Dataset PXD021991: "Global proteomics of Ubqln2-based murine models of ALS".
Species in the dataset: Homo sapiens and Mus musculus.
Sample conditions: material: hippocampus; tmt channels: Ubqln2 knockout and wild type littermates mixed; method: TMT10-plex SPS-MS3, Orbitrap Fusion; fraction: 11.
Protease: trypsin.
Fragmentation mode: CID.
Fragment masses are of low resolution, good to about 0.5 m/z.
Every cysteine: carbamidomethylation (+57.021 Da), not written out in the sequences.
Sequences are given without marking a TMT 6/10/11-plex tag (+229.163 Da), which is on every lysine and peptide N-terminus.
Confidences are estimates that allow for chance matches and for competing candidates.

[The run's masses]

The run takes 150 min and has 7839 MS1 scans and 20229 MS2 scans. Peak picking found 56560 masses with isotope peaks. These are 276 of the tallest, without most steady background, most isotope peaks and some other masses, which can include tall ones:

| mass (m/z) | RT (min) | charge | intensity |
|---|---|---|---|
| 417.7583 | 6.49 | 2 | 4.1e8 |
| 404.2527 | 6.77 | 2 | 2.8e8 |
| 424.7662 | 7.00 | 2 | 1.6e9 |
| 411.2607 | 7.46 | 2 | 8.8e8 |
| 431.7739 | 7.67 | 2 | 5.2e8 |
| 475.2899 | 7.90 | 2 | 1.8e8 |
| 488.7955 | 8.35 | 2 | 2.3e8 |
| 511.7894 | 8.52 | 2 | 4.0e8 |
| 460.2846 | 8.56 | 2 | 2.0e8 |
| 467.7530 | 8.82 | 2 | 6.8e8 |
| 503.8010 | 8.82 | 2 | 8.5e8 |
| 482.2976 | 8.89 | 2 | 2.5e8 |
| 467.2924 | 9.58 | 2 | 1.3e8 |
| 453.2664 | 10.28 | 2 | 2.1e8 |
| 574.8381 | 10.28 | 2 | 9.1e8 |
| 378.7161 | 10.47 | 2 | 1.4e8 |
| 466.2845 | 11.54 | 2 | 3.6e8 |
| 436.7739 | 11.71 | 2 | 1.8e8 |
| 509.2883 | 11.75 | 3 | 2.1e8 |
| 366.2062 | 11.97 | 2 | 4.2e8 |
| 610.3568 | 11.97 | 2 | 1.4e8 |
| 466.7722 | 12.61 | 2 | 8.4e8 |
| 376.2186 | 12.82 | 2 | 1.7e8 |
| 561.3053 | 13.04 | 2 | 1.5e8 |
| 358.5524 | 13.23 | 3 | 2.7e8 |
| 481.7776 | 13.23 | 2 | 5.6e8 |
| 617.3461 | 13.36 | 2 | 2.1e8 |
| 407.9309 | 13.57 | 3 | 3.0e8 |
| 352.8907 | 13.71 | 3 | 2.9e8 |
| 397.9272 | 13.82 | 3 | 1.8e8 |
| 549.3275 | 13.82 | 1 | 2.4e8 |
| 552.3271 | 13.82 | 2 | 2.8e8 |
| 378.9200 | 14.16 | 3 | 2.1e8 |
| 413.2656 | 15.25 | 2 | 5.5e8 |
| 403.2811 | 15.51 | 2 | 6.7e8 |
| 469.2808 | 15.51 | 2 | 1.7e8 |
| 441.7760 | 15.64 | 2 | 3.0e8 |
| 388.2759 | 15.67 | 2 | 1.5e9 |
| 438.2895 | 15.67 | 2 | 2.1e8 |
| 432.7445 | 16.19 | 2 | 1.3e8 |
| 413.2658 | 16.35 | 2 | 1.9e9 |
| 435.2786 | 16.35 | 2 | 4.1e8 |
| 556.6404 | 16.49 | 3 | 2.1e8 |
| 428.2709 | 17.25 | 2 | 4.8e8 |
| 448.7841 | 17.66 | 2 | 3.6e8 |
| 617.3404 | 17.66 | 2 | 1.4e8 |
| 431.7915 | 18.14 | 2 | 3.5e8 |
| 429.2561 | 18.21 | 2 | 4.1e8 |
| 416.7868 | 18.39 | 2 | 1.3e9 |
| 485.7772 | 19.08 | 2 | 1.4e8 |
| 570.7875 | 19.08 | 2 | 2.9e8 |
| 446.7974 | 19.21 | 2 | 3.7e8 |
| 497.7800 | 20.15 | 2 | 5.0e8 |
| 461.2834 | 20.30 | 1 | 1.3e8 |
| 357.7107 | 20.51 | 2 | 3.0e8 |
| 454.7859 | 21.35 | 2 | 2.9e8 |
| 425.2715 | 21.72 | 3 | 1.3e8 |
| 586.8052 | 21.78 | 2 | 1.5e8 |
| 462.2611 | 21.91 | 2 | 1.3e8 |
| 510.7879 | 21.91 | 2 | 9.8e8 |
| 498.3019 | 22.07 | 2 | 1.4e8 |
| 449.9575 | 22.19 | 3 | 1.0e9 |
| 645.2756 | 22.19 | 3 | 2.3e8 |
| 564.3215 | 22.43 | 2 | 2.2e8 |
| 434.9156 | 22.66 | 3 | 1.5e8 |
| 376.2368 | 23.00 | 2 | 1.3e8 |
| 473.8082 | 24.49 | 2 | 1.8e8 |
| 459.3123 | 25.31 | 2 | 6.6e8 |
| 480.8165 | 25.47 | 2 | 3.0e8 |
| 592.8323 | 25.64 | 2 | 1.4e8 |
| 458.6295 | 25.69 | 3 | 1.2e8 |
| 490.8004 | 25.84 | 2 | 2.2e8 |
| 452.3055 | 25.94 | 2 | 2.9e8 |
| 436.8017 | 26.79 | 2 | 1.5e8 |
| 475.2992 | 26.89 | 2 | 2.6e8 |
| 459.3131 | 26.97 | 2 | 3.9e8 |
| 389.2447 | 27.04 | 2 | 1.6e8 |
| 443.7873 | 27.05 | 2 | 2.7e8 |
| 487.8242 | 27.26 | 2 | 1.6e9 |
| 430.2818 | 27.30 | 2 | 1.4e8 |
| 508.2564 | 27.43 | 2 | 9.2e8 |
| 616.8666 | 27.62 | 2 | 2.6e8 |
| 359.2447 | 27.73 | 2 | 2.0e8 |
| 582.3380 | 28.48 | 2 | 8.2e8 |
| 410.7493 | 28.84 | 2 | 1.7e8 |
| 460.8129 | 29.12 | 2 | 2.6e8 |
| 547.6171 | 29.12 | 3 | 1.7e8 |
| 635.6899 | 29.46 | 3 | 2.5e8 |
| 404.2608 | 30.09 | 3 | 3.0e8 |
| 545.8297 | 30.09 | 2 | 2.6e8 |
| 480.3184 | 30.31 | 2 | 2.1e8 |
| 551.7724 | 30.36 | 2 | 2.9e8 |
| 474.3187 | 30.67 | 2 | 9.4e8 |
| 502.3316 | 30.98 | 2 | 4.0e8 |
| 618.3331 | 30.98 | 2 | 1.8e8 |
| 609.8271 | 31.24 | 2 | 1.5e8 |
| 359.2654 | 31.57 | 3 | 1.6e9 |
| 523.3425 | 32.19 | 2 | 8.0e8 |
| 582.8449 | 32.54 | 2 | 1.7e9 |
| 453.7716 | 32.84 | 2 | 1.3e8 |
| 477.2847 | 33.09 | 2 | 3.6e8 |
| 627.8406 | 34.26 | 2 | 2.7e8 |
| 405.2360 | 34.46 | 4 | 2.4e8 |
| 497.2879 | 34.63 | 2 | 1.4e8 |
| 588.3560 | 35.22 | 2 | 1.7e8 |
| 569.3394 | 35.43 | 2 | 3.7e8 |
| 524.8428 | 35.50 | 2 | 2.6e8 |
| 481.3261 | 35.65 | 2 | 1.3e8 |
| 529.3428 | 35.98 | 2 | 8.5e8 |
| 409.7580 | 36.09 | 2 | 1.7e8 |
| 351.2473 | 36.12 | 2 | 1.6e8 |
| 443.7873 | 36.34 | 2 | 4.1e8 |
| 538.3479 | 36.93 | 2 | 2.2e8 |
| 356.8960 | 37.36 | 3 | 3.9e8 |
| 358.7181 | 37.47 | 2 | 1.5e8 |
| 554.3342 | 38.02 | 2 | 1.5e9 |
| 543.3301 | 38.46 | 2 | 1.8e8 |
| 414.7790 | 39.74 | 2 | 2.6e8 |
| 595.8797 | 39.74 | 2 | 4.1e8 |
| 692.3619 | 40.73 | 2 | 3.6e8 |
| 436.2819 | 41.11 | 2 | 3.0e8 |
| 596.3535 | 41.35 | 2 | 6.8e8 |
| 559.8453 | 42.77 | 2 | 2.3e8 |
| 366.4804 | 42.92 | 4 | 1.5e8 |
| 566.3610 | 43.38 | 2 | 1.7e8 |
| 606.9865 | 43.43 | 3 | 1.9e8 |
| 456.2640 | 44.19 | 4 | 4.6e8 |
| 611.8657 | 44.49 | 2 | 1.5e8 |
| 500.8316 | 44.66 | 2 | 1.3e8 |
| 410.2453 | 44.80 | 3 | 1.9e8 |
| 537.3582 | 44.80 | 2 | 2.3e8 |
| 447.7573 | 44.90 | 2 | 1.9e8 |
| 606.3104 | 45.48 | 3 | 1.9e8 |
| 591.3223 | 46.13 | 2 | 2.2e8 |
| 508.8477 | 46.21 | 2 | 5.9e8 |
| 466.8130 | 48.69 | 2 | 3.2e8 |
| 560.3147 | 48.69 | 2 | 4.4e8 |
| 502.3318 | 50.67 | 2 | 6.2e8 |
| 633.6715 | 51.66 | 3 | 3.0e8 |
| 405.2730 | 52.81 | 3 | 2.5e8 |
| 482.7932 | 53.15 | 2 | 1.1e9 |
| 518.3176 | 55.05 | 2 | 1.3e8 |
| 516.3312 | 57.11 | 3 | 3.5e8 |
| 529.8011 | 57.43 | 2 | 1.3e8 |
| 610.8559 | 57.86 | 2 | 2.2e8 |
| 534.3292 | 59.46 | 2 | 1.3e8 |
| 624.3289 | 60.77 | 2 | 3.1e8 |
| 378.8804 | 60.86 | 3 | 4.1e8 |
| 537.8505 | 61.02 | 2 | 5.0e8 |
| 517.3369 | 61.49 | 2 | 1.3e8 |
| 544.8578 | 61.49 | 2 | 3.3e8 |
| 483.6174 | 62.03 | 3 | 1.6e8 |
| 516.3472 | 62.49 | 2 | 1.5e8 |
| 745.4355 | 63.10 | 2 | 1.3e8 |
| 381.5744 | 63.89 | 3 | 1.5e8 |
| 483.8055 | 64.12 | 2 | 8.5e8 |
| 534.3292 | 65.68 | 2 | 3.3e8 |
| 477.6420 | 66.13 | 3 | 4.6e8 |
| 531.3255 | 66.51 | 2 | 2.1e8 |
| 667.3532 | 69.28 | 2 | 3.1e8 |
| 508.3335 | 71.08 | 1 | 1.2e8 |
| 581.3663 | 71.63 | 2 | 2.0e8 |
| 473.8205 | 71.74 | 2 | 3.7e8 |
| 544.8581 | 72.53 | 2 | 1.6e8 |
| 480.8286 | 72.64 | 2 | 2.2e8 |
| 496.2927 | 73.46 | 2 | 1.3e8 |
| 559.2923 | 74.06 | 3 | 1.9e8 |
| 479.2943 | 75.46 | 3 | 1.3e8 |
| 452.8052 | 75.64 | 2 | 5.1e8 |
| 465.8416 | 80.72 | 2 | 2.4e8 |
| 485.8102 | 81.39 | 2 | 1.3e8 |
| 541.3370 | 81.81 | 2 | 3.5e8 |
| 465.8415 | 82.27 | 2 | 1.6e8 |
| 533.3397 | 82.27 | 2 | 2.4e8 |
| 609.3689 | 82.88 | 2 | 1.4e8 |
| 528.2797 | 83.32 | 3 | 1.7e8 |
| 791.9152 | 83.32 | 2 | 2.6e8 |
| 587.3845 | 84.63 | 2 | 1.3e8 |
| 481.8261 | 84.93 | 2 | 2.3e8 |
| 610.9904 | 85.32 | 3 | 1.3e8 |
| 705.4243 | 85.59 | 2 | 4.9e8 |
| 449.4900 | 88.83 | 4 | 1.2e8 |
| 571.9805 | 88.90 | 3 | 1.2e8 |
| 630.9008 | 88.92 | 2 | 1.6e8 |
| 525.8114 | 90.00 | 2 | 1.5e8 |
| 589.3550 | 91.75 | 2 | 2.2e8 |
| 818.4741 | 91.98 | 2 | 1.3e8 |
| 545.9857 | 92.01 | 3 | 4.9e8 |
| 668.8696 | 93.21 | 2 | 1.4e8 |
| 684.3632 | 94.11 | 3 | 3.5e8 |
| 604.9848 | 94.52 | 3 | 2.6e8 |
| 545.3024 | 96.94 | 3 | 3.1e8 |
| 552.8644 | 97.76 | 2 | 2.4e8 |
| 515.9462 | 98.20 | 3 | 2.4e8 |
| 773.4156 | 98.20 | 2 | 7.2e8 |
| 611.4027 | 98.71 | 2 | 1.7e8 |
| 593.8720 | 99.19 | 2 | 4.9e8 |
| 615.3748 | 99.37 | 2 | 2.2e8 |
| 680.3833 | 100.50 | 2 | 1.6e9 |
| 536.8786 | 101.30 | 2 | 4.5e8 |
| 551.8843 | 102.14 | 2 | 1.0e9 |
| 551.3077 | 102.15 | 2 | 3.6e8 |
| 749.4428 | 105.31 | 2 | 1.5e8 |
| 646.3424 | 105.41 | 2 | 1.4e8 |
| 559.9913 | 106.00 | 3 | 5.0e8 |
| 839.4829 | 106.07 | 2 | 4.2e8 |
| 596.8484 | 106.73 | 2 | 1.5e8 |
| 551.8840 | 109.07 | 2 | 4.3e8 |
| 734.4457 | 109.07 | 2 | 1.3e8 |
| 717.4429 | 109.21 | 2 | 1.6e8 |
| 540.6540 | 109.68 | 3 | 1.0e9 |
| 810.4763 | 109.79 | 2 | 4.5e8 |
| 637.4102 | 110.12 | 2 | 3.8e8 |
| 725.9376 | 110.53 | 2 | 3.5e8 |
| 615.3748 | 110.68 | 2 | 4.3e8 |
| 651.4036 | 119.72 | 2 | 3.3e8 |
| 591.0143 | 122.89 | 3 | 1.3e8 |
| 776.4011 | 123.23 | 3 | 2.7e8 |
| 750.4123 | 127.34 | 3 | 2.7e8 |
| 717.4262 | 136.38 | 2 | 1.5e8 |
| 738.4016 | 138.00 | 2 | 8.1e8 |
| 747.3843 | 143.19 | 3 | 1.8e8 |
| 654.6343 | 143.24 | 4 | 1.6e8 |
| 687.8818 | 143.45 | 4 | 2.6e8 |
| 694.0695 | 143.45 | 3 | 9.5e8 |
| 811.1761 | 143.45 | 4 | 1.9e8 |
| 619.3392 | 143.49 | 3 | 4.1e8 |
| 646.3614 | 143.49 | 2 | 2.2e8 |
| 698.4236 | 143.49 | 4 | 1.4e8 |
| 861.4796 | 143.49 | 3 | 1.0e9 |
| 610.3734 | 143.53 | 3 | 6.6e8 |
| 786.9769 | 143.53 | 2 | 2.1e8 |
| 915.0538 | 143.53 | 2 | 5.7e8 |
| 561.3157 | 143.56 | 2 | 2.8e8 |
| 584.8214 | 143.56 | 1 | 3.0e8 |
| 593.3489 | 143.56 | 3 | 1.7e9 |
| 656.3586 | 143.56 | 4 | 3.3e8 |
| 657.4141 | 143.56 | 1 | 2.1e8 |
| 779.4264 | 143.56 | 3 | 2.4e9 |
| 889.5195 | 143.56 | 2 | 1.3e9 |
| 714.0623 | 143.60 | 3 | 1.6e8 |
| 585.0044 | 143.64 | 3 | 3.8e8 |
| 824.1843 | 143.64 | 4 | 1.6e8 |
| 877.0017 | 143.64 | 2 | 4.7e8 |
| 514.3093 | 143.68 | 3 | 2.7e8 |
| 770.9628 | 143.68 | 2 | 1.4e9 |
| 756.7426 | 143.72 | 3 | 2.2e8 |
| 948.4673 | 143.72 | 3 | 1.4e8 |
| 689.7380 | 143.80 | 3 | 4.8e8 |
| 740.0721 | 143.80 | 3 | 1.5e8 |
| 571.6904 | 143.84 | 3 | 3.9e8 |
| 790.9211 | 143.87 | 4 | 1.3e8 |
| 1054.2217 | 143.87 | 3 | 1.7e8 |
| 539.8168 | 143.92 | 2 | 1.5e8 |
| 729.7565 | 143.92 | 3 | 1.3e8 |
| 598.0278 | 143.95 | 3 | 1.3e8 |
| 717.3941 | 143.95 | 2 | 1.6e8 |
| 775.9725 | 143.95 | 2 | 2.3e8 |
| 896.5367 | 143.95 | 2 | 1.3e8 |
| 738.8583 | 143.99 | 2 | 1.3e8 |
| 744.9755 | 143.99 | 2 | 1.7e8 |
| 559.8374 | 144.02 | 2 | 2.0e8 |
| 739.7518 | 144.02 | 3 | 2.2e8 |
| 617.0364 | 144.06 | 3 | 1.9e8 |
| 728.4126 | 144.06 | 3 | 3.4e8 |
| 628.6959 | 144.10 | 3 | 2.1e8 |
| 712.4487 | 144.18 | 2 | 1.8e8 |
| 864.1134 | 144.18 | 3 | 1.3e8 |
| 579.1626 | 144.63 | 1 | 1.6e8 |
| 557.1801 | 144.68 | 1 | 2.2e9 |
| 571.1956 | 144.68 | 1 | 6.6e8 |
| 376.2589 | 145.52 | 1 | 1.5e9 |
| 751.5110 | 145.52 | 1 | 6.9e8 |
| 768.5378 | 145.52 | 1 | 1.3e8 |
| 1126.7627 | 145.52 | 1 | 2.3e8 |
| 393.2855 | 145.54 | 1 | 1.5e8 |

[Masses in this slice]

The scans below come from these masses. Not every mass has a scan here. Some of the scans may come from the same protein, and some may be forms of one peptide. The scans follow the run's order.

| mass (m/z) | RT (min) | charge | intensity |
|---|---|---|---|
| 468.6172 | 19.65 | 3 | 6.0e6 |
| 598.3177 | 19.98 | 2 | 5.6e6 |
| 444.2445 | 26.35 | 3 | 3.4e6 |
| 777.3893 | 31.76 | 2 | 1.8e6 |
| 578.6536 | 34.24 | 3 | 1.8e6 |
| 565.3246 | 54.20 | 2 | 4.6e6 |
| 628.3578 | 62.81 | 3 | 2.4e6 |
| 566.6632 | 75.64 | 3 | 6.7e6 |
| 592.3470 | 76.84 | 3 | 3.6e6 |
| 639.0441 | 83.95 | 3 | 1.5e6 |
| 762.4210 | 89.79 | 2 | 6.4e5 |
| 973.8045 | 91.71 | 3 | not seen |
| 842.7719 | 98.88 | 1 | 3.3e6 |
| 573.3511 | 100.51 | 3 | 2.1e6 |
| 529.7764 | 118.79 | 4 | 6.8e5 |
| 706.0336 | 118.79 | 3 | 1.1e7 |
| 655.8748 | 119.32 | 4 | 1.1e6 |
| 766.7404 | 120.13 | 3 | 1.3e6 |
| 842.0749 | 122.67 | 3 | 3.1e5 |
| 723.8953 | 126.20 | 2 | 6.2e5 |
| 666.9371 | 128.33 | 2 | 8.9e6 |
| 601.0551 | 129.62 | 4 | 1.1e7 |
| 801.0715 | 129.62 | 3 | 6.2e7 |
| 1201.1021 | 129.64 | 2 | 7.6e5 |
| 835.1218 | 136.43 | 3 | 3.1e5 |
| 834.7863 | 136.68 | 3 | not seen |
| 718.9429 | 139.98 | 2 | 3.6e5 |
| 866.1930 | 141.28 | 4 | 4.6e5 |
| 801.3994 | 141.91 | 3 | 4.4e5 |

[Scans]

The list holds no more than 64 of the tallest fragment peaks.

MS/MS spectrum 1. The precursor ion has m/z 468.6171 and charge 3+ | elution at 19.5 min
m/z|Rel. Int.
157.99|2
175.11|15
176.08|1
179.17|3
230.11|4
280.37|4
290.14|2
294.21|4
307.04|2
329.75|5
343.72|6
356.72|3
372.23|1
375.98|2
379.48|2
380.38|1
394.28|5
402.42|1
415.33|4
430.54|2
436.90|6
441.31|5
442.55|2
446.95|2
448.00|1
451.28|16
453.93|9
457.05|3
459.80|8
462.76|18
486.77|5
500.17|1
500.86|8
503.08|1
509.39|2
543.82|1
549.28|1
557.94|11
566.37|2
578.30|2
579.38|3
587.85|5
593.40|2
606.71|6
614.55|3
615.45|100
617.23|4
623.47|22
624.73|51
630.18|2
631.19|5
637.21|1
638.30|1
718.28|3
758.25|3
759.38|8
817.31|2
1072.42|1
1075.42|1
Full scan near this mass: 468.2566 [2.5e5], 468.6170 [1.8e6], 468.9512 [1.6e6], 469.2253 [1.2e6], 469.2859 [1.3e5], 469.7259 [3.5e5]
Putative peptide: KVTNVNDR, 99%
Fragment assignments:
| m/z | ion |
|---|---|
| 157.99 | y1-NH3 |
| 175.11 | y1 |
| 294.21 | b1^2 |
| 343.72 | b2^2 |
| 394.28 | b3^2 |
| 451.28 | b4^2 |
| 462.76 | precursor-H2O^3 |
| 500.86 | b5^2 |
| 557.94 | b6^2 |
| 615.45 | b7^2 |
| 617.23 | y5 |
| 718.28 | y6 |

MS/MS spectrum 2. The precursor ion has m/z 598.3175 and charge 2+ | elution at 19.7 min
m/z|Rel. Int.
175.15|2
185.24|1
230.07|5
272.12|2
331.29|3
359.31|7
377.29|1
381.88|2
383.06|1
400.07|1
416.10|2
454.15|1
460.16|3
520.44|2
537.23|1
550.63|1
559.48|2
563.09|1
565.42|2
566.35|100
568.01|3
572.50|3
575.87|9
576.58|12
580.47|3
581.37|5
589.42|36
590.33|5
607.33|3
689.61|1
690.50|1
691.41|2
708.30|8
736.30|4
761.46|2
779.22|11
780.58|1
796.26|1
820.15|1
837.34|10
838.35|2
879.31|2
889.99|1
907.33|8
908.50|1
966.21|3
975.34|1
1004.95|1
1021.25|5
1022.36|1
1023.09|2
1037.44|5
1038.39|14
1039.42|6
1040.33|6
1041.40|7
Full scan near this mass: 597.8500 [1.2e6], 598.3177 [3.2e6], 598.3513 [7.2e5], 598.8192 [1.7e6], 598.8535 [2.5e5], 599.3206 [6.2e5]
Putative peptide: ETFTAQNR, 99%
Fragment assignments:
| m/z | ion |
|---|---|
| 175.15 | y1 |
| 272.12 | y2-NH3 |
| 331.29 | a1 |
| 359.31 | b1 |
| 460.16 | b2 |
| 607.33 | b3 |
| 708.30 | b4 |
| 736.30 | y6 |
| 779.22 | b5 |
| 837.34 | y7 |
| 838.35 | y7+i |
| 907.33 | b6 |
| 908.50 | b6+i |
| 1021.25 | b7 |
| 1022.36 | b7+i |

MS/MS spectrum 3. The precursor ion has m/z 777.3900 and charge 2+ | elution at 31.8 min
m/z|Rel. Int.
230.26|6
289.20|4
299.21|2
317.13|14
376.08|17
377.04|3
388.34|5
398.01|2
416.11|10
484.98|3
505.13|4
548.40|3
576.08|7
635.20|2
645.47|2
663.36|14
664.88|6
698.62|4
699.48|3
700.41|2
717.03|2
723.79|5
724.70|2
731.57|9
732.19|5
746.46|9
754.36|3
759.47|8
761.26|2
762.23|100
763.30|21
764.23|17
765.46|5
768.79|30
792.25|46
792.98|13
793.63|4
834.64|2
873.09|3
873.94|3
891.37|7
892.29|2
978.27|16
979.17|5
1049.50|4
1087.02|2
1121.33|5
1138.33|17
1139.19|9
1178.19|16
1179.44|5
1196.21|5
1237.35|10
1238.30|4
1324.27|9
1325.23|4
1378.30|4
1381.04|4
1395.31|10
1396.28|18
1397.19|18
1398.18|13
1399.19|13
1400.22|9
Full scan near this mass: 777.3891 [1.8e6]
Putative peptide: SVCSEPCEK, 99%
Fragment assignments:
| m/z | ion |
|---|---|
| 317.13 | b1 |
| 376.08 | y1 |
| 377.04 | y1+i |
| 398.01 | b2-H2O |
| 416.11 | b2 |
| 505.13 | y2 |
| 576.08 | b3 |
| 635.20 | a4 |
| 663.36 | b4 |
| 762.23 | y4 |
| 763.30 | y4+i |
| 792.25 | b5 |
| 891.37 | y5 |
| 892.29 | y5+i |
| 978.27 | y6 |
| 979.17 | y6+i |
| 1121.33 | y7-NH3 |
| 1138.33 | y7 |
| 1139.19 | y7+i |
| 1237.35 | y8 |
| 1238.30 | y8+i |

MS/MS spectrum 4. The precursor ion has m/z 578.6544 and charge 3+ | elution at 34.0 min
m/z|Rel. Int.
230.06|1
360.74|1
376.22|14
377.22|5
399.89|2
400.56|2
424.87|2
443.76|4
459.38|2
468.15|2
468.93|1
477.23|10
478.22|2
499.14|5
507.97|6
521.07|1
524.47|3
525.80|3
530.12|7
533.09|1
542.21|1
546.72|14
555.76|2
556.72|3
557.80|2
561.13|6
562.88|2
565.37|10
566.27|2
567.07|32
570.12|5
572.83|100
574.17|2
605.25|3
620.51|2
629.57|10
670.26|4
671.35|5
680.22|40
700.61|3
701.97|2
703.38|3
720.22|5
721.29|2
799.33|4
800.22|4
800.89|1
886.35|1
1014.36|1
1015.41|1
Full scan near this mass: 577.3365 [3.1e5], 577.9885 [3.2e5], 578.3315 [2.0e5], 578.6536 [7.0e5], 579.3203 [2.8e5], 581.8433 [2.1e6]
Putative peptide: AQLQESQDQTK, 99%
Fragment assignments:
| m/z | ion |
|---|---|
| 376.22 | y1 |
| 377.22 | y1+i |
| 443.76 | b6^2 |
| 468.15 | y6^2 |
| 477.23 | y2 |
| 478.22 | y2+i |
| 565.37 | b8^2 |
| 572.83 | precursor-H2O^3 |
| 605.25 | y3 |
| 629.57 | b9^2 |
| 670.26 | b4 |
| 680.22 | b10^2 |
| 720.22 | y4 |
| 721.29 | y4+i |
| 799.33 | b5 |
| 886.35 | b6 |

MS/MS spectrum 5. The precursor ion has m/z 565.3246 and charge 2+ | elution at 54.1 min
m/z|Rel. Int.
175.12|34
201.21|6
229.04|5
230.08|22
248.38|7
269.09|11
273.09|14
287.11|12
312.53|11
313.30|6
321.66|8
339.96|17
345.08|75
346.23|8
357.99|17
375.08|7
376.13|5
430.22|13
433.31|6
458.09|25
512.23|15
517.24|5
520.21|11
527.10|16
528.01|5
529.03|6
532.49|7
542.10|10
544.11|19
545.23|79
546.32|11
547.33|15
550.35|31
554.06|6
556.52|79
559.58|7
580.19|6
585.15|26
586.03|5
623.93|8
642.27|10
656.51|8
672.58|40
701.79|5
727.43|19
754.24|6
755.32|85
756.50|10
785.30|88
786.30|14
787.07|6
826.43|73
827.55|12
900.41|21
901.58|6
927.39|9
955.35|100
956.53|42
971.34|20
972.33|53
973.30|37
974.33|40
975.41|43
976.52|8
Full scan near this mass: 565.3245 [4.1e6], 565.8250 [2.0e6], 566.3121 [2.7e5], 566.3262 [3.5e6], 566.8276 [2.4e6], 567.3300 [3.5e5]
Putative peptide: DLSPIAER, 99%
Fragment assignments:
| m/z | ion |
|---|---|
| 175.12 | y1 |
| 287.11 | y2-NH3 |
| 345.08 | b1 |
| 357.99 | y3-NH3 |
| 375.08 | y3 |
| 430.22 | a2 |
| 458.09 | b2 |
| 517.24 | a3 |
| 527.10 | b3-H2O |
| 528.01 | b3-H2O+i |
| 545.23 | b3 |
| 546.32 | b3+i |
| 556.52 | precursor-H2O^2 |
| 585.15 | y5 |
| 586.03 | y5+i |
| 642.27 | b4 |
| 672.58 | y6 |
| 755.32 | b5 |
| 756.50 | b5+i |
| 785.30 | y7 |
| 786.30 | y7+i |
| 826.43 | b6 |
| 827.55 | b6+i |
| 927.39 | a7 |
| 955.35 | b7 |
| 956.53 | b7+i |

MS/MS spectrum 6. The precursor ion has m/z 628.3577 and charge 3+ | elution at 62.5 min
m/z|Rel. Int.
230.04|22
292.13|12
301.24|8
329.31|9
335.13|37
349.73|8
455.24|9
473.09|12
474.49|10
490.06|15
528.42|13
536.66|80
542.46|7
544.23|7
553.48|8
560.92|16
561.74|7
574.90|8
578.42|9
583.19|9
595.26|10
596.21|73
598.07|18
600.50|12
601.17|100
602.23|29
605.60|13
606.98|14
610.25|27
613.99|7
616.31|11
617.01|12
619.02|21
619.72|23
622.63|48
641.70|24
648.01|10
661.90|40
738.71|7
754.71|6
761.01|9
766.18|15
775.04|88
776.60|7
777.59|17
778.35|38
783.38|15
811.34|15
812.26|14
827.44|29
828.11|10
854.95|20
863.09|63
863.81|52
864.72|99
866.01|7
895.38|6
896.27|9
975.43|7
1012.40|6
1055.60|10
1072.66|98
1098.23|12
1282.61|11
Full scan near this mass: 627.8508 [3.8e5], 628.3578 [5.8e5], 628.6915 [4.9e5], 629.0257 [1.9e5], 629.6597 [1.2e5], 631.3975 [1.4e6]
Putative peptide: VGSQPLPGKPECR, 99%
Fragment assignments:
| m/z | ion |
|---|---|
| 329.31 | b1 |
| 335.13 | y2 |
| 349.73 | b5^2 |
| 455.24 | b3-H2O or b7^2 |
| 473.09 | b3 |
| 536.66 | y7^2 |
| 544.23 | y4-NH3 |
| 560.92 | y4 |
| 561.74 | y4+i |
| 583.19 | b4-H2O |
| 601.17 | b4 |
| 602.23 | b4+i |
| 622.63 | precursor-H2O^3 |
| 641.70 | y9^2 |
| 661.90 | b9^2 |
| 775.04 | b11^2 |
| 778.35 | y12^2 |
| 811.34 | b6 |
| 854.95 | b12^2 |
| 975.43 | y6 |
| 1072.66 | y7 |
| 1282.61 | y9 |

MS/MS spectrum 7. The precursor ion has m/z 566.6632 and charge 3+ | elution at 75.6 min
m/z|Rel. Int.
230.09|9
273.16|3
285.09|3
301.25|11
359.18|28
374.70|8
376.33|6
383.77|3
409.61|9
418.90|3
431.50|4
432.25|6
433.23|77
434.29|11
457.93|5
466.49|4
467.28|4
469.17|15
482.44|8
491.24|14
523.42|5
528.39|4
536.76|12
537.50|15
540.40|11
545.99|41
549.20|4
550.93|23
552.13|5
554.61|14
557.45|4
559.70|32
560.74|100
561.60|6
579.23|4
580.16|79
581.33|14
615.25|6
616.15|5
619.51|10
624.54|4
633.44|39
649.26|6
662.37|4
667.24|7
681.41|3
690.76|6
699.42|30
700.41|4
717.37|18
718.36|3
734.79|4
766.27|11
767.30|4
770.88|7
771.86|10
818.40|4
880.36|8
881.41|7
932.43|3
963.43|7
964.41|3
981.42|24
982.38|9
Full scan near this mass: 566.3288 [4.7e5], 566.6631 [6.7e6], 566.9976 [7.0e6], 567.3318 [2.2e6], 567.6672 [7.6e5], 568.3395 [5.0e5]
Putative peptide: APAPTVNTHFGK, 99%
Fragment assignments:
| m/z | ion |
|---|---|
| 273.16 | a1 |
| 301.25 | b1 |
| 359.18 | y1-NH3 or y4^2 |
| 374.70 | b6-H2O^2 |
| 376.33 | y1 |
| 383.77 | b6^2 |
| 409.61 | y5^2 |
| 433.23 | y2 |
| 434.29 | y2+i |
| 469.17 | b3 |
| 491.24 | b8^2 |
| 550.93 | b9-H2O^2 |
| 559.70 | b9^2 |
| 560.74 | precursor-H2O^3 |
| 580.16 | y3 |
| 581.33 | y3+i |
| 615.25 | y9^2 |
| 633.44 | b10^2 |
| 649.26 | b5-H2O |
| 667.24 | b5 |
| 699.42 | y11^2 |
| 717.37 | y4 |
| 718.36 | y4+i |
| 766.27 | b6 |
| 767.30 | b6+i |
| 818.40 | y5 |
| 880.36 | b7 |
| 932.43 | y6 |
| 963.43 | b8-H2O |
| 964.41 | b8-H2O+i |
| 981.42 | b8 |
| 982.38 | b8+i |

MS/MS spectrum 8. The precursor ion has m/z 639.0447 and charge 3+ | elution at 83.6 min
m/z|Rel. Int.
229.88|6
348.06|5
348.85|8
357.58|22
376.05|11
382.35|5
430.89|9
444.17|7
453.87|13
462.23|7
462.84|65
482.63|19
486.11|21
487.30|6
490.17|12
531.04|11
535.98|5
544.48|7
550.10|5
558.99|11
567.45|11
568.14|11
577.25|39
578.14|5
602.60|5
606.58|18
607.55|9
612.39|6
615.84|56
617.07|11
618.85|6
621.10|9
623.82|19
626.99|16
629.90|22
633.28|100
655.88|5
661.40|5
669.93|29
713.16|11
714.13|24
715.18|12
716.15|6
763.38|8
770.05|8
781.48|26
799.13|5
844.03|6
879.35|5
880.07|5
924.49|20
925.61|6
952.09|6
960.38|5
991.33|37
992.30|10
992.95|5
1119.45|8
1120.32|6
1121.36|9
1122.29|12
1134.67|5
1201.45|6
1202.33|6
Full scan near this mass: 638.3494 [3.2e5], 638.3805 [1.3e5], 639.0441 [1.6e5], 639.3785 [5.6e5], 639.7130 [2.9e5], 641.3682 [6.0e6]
Putative peptide: ANAPPTPLPLHSNK, 99%
Fragment assignments:
| m/z | ion |
|---|---|
| 357.58 | y4^2 |
| 376.05 | y1 |
| 430.89 | b7-H2O^2 |
| 462.84 | y6^2 |
| 486.11 | b3 |
| 490.17 | y2 |
| 568.14 | y8^2 |
| 577.25 | y3 |
| 578.14 | y3+i |
| 633.28 | precursor-H2O^3 |
| 669.93 | b11^2 |
| 713.16 | b12^2 |
| 714.13 | y4 |
| 763.38 | b6-H2O |
| 781.48 | b6 |
| 924.49 | y6 |
| 925.61 | y6+i |
| 991.33 | b8 |
| 992.30 | b8+i |
| 1134.67 | y8 |
| 1201.45 | b10 |

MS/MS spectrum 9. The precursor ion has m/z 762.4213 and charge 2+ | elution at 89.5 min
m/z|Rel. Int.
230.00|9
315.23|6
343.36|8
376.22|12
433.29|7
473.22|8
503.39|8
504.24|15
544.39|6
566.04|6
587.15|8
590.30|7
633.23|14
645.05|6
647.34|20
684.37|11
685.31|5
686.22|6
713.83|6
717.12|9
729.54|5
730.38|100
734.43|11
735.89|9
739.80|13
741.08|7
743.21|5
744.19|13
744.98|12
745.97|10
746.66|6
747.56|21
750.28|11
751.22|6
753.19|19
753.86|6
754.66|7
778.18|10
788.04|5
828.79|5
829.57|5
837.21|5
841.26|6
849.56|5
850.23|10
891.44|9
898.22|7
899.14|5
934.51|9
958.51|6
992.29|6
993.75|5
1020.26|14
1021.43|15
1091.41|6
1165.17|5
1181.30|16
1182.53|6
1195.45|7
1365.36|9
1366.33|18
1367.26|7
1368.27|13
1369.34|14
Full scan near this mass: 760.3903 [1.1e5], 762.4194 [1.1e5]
Putative peptide: LCSGMIEAGK, 99%
Fragment assignments:
| m/z | ion |
|---|---|
| 315.23 | a1 |
| 376.22 | y1 |
| 433.29 | y2 |
| 504.24 | y3 |
| 590.30 | b3 |
| 633.23 | y4 |
| 647.34 | b4 |
| 750.28 | a5 |
| 753.19 | precursor-H2O^2 |
| 778.18 | b5 |
| 891.44 | b6 |
| 934.51 | y7 |
| 992.29 | a7 |
| 1020.26 | b7 |
| 1021.43 | y8 |
| 1091.41 | b8 |
| 1181.30 | y9 |

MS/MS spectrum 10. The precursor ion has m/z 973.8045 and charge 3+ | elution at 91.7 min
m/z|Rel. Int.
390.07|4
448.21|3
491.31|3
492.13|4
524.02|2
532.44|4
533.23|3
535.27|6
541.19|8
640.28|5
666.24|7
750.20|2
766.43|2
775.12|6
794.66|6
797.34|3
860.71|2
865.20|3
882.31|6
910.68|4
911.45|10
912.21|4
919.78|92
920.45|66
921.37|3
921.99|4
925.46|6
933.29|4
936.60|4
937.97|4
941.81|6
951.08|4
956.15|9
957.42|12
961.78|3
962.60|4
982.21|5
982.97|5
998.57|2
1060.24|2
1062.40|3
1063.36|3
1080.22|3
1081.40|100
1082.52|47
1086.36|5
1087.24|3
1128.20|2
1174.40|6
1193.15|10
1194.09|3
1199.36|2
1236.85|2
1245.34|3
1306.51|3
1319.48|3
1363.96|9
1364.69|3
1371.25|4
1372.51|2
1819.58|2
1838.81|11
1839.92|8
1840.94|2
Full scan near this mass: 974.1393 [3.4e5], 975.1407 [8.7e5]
Putative peptide: TTTYTQGVPQNQGDLEYQMSTTAR, 99%
Fragment assignments:
| m/z | ion |
|---|---|
| 448.21 | y4 |
| 535.27 | y5 |
| 666.24 | y6 |
| 775.12 | b12^2 |
| 797.34 | b5 |
| 919.78 | y16^2 |
| 925.46 | b6 |
| 957.42 | y8 |
| 1081.40 | b8 |
| 1082.52 | b8+i |
| 1086.36 | y9 |
| 1087.24 | y9+i |
| 1193.15 | b19^2 |
| 1236.85 | b20^2 |
| 1306.51 | b10 |
| 1363.96 | b23-H2O^2 |
| 1838.81 | y16 |
| 1839.92 | y16+i |

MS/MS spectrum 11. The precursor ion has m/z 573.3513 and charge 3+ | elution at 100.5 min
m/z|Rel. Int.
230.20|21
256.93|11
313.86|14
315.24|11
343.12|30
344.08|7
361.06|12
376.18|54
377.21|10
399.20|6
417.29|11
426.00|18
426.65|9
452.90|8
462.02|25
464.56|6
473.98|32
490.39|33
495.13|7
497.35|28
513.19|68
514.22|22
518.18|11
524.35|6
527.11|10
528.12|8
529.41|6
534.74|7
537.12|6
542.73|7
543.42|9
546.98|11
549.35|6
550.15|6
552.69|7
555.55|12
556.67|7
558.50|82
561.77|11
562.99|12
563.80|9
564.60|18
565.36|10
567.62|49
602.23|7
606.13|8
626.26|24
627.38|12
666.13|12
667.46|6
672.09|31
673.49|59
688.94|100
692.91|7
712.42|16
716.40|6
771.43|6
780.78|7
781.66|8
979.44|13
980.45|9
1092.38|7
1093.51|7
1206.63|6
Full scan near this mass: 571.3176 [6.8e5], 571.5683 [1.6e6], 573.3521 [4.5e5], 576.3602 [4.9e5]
Putative peptide: LPPEQGAGLLHK, 99%
Fragment assignments:
| m/z | ion |
|---|---|
| 313.86 | y3^2 |
| 315.24 | a1 |
| 343.12 | b1 |
| 376.18 | y1 |
| 377.21 | y1+i |
| 417.29 | b6-H2O^2 |
| 426.65 | b6^2 |
| 490.39 | b8^2 |
| 495.13 | y2-H2O |
| 513.19 | y2 |
| 514.22 | y2+i |
| 527.11 | y8^2 |
| 537.12 | b3 |
| 546.98 | b9^2 |
| 567.62 | precursor-H2O^3 |
| 626.26 | y3 |
| 627.38 | y3+i |
| 672.09 | b11^2 |
| 979.44 | b8 |
| 980.45 | b8+i |
| 1092.38 | b9 |

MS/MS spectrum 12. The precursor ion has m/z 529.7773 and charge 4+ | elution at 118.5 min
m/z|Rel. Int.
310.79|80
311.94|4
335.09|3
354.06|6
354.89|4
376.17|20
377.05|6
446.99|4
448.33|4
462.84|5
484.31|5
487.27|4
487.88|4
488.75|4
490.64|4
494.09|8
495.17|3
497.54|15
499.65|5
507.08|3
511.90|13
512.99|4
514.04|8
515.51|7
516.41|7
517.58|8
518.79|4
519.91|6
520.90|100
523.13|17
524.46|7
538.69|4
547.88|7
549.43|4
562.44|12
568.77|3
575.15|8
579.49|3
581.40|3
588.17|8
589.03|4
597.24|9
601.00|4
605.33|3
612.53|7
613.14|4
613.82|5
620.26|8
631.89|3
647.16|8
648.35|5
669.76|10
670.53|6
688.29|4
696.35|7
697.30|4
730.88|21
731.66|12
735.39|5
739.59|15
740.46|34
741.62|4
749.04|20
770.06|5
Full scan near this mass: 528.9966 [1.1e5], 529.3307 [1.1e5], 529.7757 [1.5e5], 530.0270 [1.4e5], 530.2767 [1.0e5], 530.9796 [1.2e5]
Putative peptide: GISCMNTTVSESPFK, 99%
Fragment assignments:
| m/z | ion |
|---|---|
| 310.79 | y3^2 |
| 376.17 | y1 |
| 377.05 | y1+i |
| 487.27 | b3 |
| 497.54 | b7^2 |
| 511.90 | y7^2 |
| 523.13 | y2 |
| 562.44 | y8^2 |
| 588.17 | b9-H2O^2 |
| 597.24 | b9^2 |
| 620.26 | y3 |
| 647.16 | b4 |
| 669.76 | y10^2 |
| 749.04 | b12^2 |

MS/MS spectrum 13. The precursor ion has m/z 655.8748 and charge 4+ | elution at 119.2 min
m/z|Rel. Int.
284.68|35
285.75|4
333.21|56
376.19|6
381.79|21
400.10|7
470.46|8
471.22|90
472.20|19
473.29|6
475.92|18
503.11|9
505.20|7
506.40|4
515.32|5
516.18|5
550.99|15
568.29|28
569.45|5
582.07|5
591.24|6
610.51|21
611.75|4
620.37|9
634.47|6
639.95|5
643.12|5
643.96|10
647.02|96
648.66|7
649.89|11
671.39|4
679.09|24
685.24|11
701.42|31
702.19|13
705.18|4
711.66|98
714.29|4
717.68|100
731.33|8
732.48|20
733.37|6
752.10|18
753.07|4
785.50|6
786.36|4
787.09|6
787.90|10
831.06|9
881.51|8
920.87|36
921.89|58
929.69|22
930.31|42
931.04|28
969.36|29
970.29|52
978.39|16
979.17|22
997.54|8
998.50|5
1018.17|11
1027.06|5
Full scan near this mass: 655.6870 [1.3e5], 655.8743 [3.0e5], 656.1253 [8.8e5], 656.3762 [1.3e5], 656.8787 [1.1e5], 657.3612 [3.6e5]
Putative peptide: GLAPPPPTSATPSLLSNRPPPPAR, 90%
Fragment assignments:
| m/z | ion |
|---|---|
| 400.10 | b2 |
| 471.22 | b3 |
| 472.20 | b3+i |
| 568.29 | b4 |
| 569.45 | b4+i |
| 610.51 | b11^2 |
| 620.37 | y18^3 |
| 634.47 | y6 |
| 643.96 | y12-H2O^2 |
| 649.89 | b12-H2O^2 |
| 685.24 | y20^3 |
| 701.42 | y13^2 |
| 717.68 | y21^3 |
| 752.10 | y14^2 |
| 787.90 | y15^2 |
| 831.06 | y16^2 |
| 881.51 | y17^2 |
| 930.31 | y18^2 |
| 978.39 | y19^2 |
| 1018.17 | y20-H2O^2 |
| 1027.06 | y20^2 |

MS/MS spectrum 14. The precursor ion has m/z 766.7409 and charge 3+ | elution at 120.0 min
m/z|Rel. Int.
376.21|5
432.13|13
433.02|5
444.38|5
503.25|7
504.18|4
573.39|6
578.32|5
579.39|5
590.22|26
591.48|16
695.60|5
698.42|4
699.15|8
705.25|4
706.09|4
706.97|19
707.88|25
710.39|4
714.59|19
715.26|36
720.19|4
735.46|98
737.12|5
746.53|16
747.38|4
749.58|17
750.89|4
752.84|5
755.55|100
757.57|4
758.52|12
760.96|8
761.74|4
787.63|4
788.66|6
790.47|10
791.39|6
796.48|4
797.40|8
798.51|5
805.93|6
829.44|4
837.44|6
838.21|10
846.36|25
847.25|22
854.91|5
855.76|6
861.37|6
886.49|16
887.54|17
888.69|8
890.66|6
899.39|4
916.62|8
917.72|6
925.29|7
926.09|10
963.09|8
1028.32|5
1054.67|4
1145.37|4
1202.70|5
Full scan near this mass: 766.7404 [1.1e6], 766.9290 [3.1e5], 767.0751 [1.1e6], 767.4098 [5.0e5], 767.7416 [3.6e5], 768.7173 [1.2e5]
Putative peptide: AVLQSGTPNGPWATVSAGEAR, 90%
Fragment assignments:
| m/z | ion |
|---|---|
| 432.13 | y4 |
| 433.02 | y4+i |
| 503.25 | y5 |
| 590.22 | y6 |
| 706.97 | y14^2 |
| 790.47 | y8 |
| 791.39 | y8+i |
| 829.44 | y17^2 |
| 861.37 | y9 |
| 886.49 | b7 |

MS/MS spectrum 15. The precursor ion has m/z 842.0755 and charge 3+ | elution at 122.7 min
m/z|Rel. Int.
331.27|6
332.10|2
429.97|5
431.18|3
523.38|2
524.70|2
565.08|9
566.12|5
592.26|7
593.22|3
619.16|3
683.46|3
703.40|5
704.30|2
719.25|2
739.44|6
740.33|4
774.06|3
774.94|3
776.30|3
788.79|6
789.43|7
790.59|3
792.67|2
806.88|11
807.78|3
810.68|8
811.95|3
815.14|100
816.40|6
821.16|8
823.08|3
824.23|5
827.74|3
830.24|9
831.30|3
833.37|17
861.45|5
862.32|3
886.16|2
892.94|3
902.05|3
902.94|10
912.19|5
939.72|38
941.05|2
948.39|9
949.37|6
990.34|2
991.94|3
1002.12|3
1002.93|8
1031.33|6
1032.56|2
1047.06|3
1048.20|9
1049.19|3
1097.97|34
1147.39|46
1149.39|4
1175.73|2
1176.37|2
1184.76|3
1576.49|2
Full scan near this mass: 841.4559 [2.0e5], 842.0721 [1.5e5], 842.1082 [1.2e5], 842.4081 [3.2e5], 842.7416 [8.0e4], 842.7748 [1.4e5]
Putative peptide: CAMPQTLDSDEVSSACIVVGR, 90%
Fragment assignments:
| m/z | ion |
|---|---|
| 331.27 | y3 |
| 592.26 | b3 |
| 593.22 | b3+i |
| 703.40 | y6 |
| 704.30 | y6+i |
| 788.79 | b12^2 |
| 861.45 | y8 |
| 862.32 | y8+i |
| 948.39 | y9 |
| 949.37 | y9+i |
| 1031.33 | b7 |
| 1048.20 | b17^2 |
| 1097.97 | b18^2 |
| 1147.39 | b19^2 |
| 1176.37 | y11 |
| 1576.49 | b12 |

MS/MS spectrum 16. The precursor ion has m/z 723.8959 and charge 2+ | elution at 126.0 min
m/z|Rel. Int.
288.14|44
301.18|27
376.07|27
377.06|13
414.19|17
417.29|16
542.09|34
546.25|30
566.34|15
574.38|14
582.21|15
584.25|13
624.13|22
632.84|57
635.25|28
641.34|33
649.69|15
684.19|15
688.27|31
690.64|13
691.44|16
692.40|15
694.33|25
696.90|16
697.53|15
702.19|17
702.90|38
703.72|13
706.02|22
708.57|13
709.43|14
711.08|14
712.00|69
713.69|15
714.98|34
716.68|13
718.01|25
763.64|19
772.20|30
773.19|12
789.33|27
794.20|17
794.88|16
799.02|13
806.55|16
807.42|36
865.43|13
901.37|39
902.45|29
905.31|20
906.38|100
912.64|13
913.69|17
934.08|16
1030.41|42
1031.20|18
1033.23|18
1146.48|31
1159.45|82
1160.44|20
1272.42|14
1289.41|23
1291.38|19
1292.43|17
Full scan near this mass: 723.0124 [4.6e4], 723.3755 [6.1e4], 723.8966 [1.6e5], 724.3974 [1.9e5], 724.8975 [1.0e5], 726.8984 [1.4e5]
Putative peptide: ALQVMEEELR, 99%
Fragment assignments:
| m/z | ion |
|---|---|
| 288.14 | y2 |
| 301.18 | b1 |
| 414.19 | b2 |
| 542.09 | b3 |
| 546.25 | y4 |
| 641.34 | b4 |
| 714.98 | precursor-H2O^2 |
| 901.37 | b6 |
| 902.45 | b6+i |
| 905.31 | y7 |
| 1030.41 | b7 |
| 1146.48 | y9 |
| 1159.45 | b8 |
| 1160.44 | b8+i |
| 1272.42 | b9 |

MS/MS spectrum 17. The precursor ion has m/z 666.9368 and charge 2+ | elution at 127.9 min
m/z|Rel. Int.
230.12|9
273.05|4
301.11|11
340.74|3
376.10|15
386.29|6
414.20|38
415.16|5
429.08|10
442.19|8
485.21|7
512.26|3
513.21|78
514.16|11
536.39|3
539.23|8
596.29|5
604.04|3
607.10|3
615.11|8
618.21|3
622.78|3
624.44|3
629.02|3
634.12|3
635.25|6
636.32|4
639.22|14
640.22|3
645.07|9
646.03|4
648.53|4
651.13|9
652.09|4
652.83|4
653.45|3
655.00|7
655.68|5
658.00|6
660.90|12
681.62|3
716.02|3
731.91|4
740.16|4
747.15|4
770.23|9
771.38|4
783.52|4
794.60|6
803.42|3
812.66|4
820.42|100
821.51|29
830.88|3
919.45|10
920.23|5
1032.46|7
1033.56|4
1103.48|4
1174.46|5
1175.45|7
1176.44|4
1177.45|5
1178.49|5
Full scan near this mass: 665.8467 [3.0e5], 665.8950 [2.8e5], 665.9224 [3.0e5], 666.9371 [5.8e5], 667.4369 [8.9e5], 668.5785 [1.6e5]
Putative peptide: ALVPALYK, 95%
Fragment assignments:
| m/z | ion |
|---|---|
| 273.05 | a1 |
| 301.11 | b1 |
| 376.10 | y1 |
| 386.29 | a2 |
| 414.20 | b2 |
| 415.16 | b2+i |
| 485.21 | a3 |
| 513.21 | b3 |
| 514.16 | b3+i |
| 539.23 | y2 |
| 635.25 | y3-NH3 |
| 803.42 | y5-NH3 |
| 820.42 | y5 |
| 821.51 | y5+i |
| 919.45 | y6 |

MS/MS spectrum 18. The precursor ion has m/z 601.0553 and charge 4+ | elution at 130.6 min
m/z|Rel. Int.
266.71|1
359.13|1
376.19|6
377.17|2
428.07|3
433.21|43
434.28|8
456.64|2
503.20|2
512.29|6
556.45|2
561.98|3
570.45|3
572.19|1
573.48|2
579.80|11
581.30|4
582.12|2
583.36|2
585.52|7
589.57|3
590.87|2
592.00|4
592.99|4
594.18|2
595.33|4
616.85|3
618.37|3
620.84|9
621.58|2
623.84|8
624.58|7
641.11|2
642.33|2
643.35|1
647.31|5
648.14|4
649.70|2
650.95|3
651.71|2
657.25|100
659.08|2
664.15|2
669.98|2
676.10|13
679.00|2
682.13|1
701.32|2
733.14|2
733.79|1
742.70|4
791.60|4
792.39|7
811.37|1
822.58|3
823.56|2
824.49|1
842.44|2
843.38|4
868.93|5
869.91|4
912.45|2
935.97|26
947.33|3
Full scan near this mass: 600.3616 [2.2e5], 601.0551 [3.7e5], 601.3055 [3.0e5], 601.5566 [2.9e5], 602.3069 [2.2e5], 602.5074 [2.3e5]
Putative peptide: MTDSFTEQADQVTADVGK, 99%
Fragment assignments:
| m/z | ion |
|---|---|
| 376.19 | y1 |
| 377.17 | y1+i |
| 433.21 | y2 |
| 581.30 | y9^2 |
| 616.85 | y10^2 |
| 620.84 | b9^2 |
| 647.31 | y4 |

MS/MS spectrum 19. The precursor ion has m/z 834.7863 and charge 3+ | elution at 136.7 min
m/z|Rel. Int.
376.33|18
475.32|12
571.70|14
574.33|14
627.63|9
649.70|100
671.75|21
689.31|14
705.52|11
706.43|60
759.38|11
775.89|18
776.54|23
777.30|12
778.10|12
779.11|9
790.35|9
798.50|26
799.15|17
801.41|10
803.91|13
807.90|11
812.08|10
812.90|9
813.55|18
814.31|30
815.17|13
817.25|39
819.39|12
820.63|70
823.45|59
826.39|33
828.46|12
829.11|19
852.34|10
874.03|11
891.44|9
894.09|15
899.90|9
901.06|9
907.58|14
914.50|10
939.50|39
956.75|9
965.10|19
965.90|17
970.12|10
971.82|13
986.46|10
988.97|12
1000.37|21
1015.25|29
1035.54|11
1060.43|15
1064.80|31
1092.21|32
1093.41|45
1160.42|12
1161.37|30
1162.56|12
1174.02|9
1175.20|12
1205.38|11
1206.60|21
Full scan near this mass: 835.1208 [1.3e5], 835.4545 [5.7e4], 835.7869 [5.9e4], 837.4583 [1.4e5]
Putative peptide: GTLGSMPSTVHIGQSMDVVK, 99%
Fragment assignments:
| m/z | ion |
|---|---|
| 376.33 | y1 |
| 475.32 | y2 |
| 574.33 | y3 |
| 649.70 | b11^2 |
| 689.31 | y4 |
| 776.54 | b6 |
| 798.50 | b14^2 |
| 820.63 | y5 |
| 829.11 | precursor-H2O^3 |
| 907.58 | y6 or b16^2 |
| 965.10 | b17^2 |
| 1035.54 | y7 |

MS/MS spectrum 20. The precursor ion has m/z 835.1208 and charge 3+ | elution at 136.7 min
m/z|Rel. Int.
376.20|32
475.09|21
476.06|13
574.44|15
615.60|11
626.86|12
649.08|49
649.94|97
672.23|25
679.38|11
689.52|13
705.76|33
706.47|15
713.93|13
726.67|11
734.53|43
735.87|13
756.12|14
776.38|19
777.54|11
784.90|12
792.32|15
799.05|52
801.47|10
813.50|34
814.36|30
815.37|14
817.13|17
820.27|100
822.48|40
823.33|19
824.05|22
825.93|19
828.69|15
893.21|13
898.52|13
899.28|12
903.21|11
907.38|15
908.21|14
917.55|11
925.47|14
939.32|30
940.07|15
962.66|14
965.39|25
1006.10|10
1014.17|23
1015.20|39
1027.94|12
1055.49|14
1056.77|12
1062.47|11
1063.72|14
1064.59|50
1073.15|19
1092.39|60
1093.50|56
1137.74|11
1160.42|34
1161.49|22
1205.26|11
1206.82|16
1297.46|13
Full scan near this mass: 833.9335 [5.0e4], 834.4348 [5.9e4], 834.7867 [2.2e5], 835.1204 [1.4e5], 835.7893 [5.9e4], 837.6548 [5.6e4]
Relative to scan 19, this peptide measures about 1.00 Da heavier. The peaks in common include that scan's b6, b17^2, y1, y2, y3 and y5.
Putative peptide: GTLGSMPSTVHIGQ(+0.98)SMDVVK, 60% or GTLGSMPSTVHIGQSMDVVK selected as M+1, 30%
Either deamidation, or the instrument picked a heavier isotope.
Fragment assignments for the first candidate:
| m/z | ion |
|---|---|
| 376.20 | y1 |
| 475.09 | y2 |
| 574.44 | y3 |
| 649.08 | b11^2 |
| 672.23 | y10^2 or y4-NH3 |
| 705.76 | b12^2 |
| 734.53 | b13^2 |
| 776.38 | b6 |
| 777.54 | b6+i |
| 799.05 | b14^2 |
| 820.27 | y5 |
| 907.38 | y6 |
| 965.39 | b17^2 |
| 1015.20 | b18^2 |
| 1055.49 | b19-H2O^2 |
| 1064.59 | b19^2 |
| 1160.42 | b10 |
| 1161.49 | b10+i |
| 1297.46 | b11 |

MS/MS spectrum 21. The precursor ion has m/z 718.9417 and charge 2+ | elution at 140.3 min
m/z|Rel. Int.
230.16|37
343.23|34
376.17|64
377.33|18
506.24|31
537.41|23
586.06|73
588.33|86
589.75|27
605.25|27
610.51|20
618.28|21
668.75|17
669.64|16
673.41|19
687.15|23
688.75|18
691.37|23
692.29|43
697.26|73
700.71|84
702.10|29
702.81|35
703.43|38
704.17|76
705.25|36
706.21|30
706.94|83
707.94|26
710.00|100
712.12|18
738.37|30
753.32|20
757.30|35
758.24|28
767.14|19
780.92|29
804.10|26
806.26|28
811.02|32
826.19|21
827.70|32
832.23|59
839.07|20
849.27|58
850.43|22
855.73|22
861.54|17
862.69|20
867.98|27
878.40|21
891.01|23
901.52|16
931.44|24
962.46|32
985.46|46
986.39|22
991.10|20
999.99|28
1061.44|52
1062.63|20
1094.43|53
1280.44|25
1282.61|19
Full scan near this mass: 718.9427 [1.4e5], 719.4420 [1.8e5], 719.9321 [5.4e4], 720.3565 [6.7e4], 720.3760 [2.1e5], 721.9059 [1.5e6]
Putative peptide: LYVEDLVK, 99%
Fragment assignments:
| m/z | ion |
|---|---|
| 343.23 | b1 |
| 376.17 | y1 |
| 377.33 | y1+i |
| 506.24 | b2 |
| 588.33 | y3 |
| 605.25 | b3 |
| 703.43 | y4 |
| 710.00 | precursor-H2O^2 |
| 832.23 | y5 |
| 849.27 | b5 |
| 850.43 | b5+i |
| 931.44 | y6 |
| 962.46 | b6 |
| 1061.44 | b7 |
| 1062.63 | b7+i |
| 1094.43 | y7 |

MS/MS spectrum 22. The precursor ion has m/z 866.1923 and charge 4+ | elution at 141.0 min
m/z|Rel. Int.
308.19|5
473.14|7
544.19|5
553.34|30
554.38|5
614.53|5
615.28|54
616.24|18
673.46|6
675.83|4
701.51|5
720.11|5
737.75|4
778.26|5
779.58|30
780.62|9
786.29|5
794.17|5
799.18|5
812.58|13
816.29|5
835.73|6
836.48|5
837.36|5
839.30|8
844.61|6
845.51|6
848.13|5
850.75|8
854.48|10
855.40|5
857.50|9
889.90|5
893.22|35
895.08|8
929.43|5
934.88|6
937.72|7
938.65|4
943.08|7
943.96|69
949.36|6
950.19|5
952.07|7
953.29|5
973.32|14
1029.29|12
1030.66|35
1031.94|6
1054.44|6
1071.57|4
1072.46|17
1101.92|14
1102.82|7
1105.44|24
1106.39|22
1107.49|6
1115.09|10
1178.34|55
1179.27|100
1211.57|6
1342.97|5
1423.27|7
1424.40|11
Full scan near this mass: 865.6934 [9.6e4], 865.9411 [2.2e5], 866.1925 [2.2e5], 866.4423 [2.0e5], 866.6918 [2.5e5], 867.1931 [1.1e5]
Putative peptide: SFQALHTANQMVNICDPAQPETYPAAK selected as M+1, 90%
Fragment assignments:
| m/z | ion |
|---|---|
| 308.19 | y4^2 |
| 553.34 | y8^2 |
| 615.28 | y4 |
| 616.24 | y4+i |
| 701.51 | y11^2 |
| 779.58 | b12^2 |
| 836.48 | b13^2 |
| 839.30 | y13^2 |
| 893.22 | b14^2 |
| 943.96 | y15-NH3^2 or y15-H2O^2 |
| 973.32 | b15^2 |
| 1030.66 | b16^2 |
| 1105.44 | y8 or b18-H2O^2 |
| 1178.34 | b19^2 |

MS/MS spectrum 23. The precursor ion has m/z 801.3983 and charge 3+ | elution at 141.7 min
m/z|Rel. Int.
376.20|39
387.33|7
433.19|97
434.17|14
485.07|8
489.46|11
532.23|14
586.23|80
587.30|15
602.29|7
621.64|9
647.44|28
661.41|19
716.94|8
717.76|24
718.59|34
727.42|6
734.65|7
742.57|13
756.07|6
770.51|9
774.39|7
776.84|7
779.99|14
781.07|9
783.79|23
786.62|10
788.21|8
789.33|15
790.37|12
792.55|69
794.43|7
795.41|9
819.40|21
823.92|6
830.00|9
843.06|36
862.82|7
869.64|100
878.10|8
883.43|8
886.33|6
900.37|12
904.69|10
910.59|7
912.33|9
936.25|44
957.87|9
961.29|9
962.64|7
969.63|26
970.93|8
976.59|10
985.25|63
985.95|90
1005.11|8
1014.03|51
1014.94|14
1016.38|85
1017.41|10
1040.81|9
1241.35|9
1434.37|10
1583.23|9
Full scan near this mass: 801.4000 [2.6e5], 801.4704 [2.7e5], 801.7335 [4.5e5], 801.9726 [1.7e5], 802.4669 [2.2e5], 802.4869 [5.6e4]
Against scan 18, this peptide measures about 0.98 Da heavier. Shared peaks include that scan's y1, y2 and y4.
Putative peptide: MTDSFTEQ(+0.98)ADQVTADVGK, 75% or MTDSFTEQADQ(+0.98)VTADVGK, 15%
Same sequence; the site is what is uncertain.
Fragment assignments for the first candidate:
| m/z | ion |
|---|---|
| 376.20 | y1 |
| 433.19 | y2 |
| 532.23 | y3 |
| 621.64 | b9^2 |
| 647.44 | y4 |
| 742.57 | b11^2 |
| 783.79 | b12-H2O^2 or b12-NH3^2 |
| 792.55 | b12^2 |
| 795.41 | precursor-H2O^3 |
| 819.40 | y6 |
| 843.06 | b13^2 |
| 869.64 | y14^2 or b14-H2O^2 |
| 900.37 | y7-H2O |
| 912.33 | b6 |
| 936.25 | b15^2 |
| 970.93 | y16^2 |
| 976.59 | b16-H2O^2 |
| 985.95 | b16^2 |
| 1005.11 | b17-H2O^2 |
| 1014.03 | b17^2 |
| 1241.35 | b9 |

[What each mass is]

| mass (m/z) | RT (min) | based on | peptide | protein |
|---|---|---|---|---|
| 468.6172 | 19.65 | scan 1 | KVTNVNDR | Wipf2 |
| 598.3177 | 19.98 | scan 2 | ETFTAQNR | Hycc2 (or a close relative) |
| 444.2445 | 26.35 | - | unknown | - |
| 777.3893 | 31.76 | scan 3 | SVCSEPCEK | Grm5 |
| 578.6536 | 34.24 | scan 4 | AQLQESQDQTK | Golgb1 |
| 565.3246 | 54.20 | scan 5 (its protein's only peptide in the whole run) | DLSPIAER | Kcnab1 (rests on one peptide) |
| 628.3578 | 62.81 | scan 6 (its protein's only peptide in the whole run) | VGSQPLPGKPECR | Ntpcr (rests on one peptide) |
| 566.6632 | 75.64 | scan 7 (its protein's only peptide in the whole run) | APAPTVNTHFGK | Nlgn3 (rests on one peptide) |
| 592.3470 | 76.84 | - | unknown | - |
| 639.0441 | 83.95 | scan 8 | ANAPPTPLPLHSNK | Wipf2 |
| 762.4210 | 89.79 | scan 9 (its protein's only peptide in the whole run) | LCSGMIEAGK | Acap3 (rests on one peptide) |
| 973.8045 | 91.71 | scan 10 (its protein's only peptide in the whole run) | TTTYTQGVPQNQGDLEYQMSTTAR | Jup (rests on one peptide) |
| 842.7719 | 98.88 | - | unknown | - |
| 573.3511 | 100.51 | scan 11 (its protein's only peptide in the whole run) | LPPEQGAGLLHK | Commd8 (rests on one peptide) |
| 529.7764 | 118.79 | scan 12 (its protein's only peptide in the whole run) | GISCMNTTVSESPFK | Ppa1 (rests on one peptide) |
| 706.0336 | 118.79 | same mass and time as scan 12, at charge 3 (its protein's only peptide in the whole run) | GISCMNTTVSESPFK | Ppa1 (rests on one peptide) |
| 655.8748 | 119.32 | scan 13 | GLAPPPPTSATPSLLSNRPPPPAR | Wipf2 |
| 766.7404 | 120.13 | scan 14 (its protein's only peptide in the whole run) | AVLQSGTPNGPWATVSAGEAR | Ache (rests on one peptide) |
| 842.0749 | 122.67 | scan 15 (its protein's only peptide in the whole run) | CAMPQTLDSDEVSSACIVVGR | Fam234a (rests on one peptide) |
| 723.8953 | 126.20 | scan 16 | ALQVMEEELR | Golgb1 |
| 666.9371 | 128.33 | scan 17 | ALVPALYK | Hycc2 (or a close relative) |
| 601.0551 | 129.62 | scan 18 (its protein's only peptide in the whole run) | MTDSFTEQADQVTADVGK | Qdpr (rests on one peptide) |
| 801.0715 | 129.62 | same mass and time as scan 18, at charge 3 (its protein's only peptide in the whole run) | MTDSFTEQADQVTADVGK | Qdpr (rests on one peptide) |
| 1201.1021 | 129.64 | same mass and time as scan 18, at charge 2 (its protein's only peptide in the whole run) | MTDSFTEQADQVTADVGK | Qdpr (rests on one peptide) |
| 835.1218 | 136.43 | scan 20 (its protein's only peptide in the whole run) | GTLGSMPSTVHIGQ(+0.98)SMDVVK (uncertain) | Dock3 (rests on one peptide) |
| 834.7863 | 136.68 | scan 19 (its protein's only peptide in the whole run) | GTLGSMPSTVHIGQSMDVVK | Dock3 (rests on one peptide) |
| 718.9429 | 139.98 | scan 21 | LYVEDLVK | Lrrc49 |
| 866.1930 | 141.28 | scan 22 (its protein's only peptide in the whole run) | SFQALHTANQMVNICDPAQPETYPAAK selected as M+1 | Man2c1 (rests on one peptide) |
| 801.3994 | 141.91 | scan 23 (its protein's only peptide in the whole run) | MTDSFTEQ(+0.98)ADQVTADVGK (site uncertain) | Qdpr (rests on one peptide) |

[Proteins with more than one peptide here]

- Scans 1, 8 and 13: 3 peptides of WAS/WASL-interacting protein family member 2 (Wipf2, Q6PEV3). These scans cover residues 52-59, 186-199 and 293-316 of its 440 residues.
- Scans 2 and 17: 2 peptides of Isoform 2 of Hyccin 2 (Hycc2, Q8C729-2). These scans cover residues 36-43 and 170-177 of its 586 residues. Each could also come from a close relative.
- Scans 4 and 16: 2 peptides of Golgb1 protein (Golgb1, B2RWW2). These scans cover residues 2899-2919 of its 3238 residues.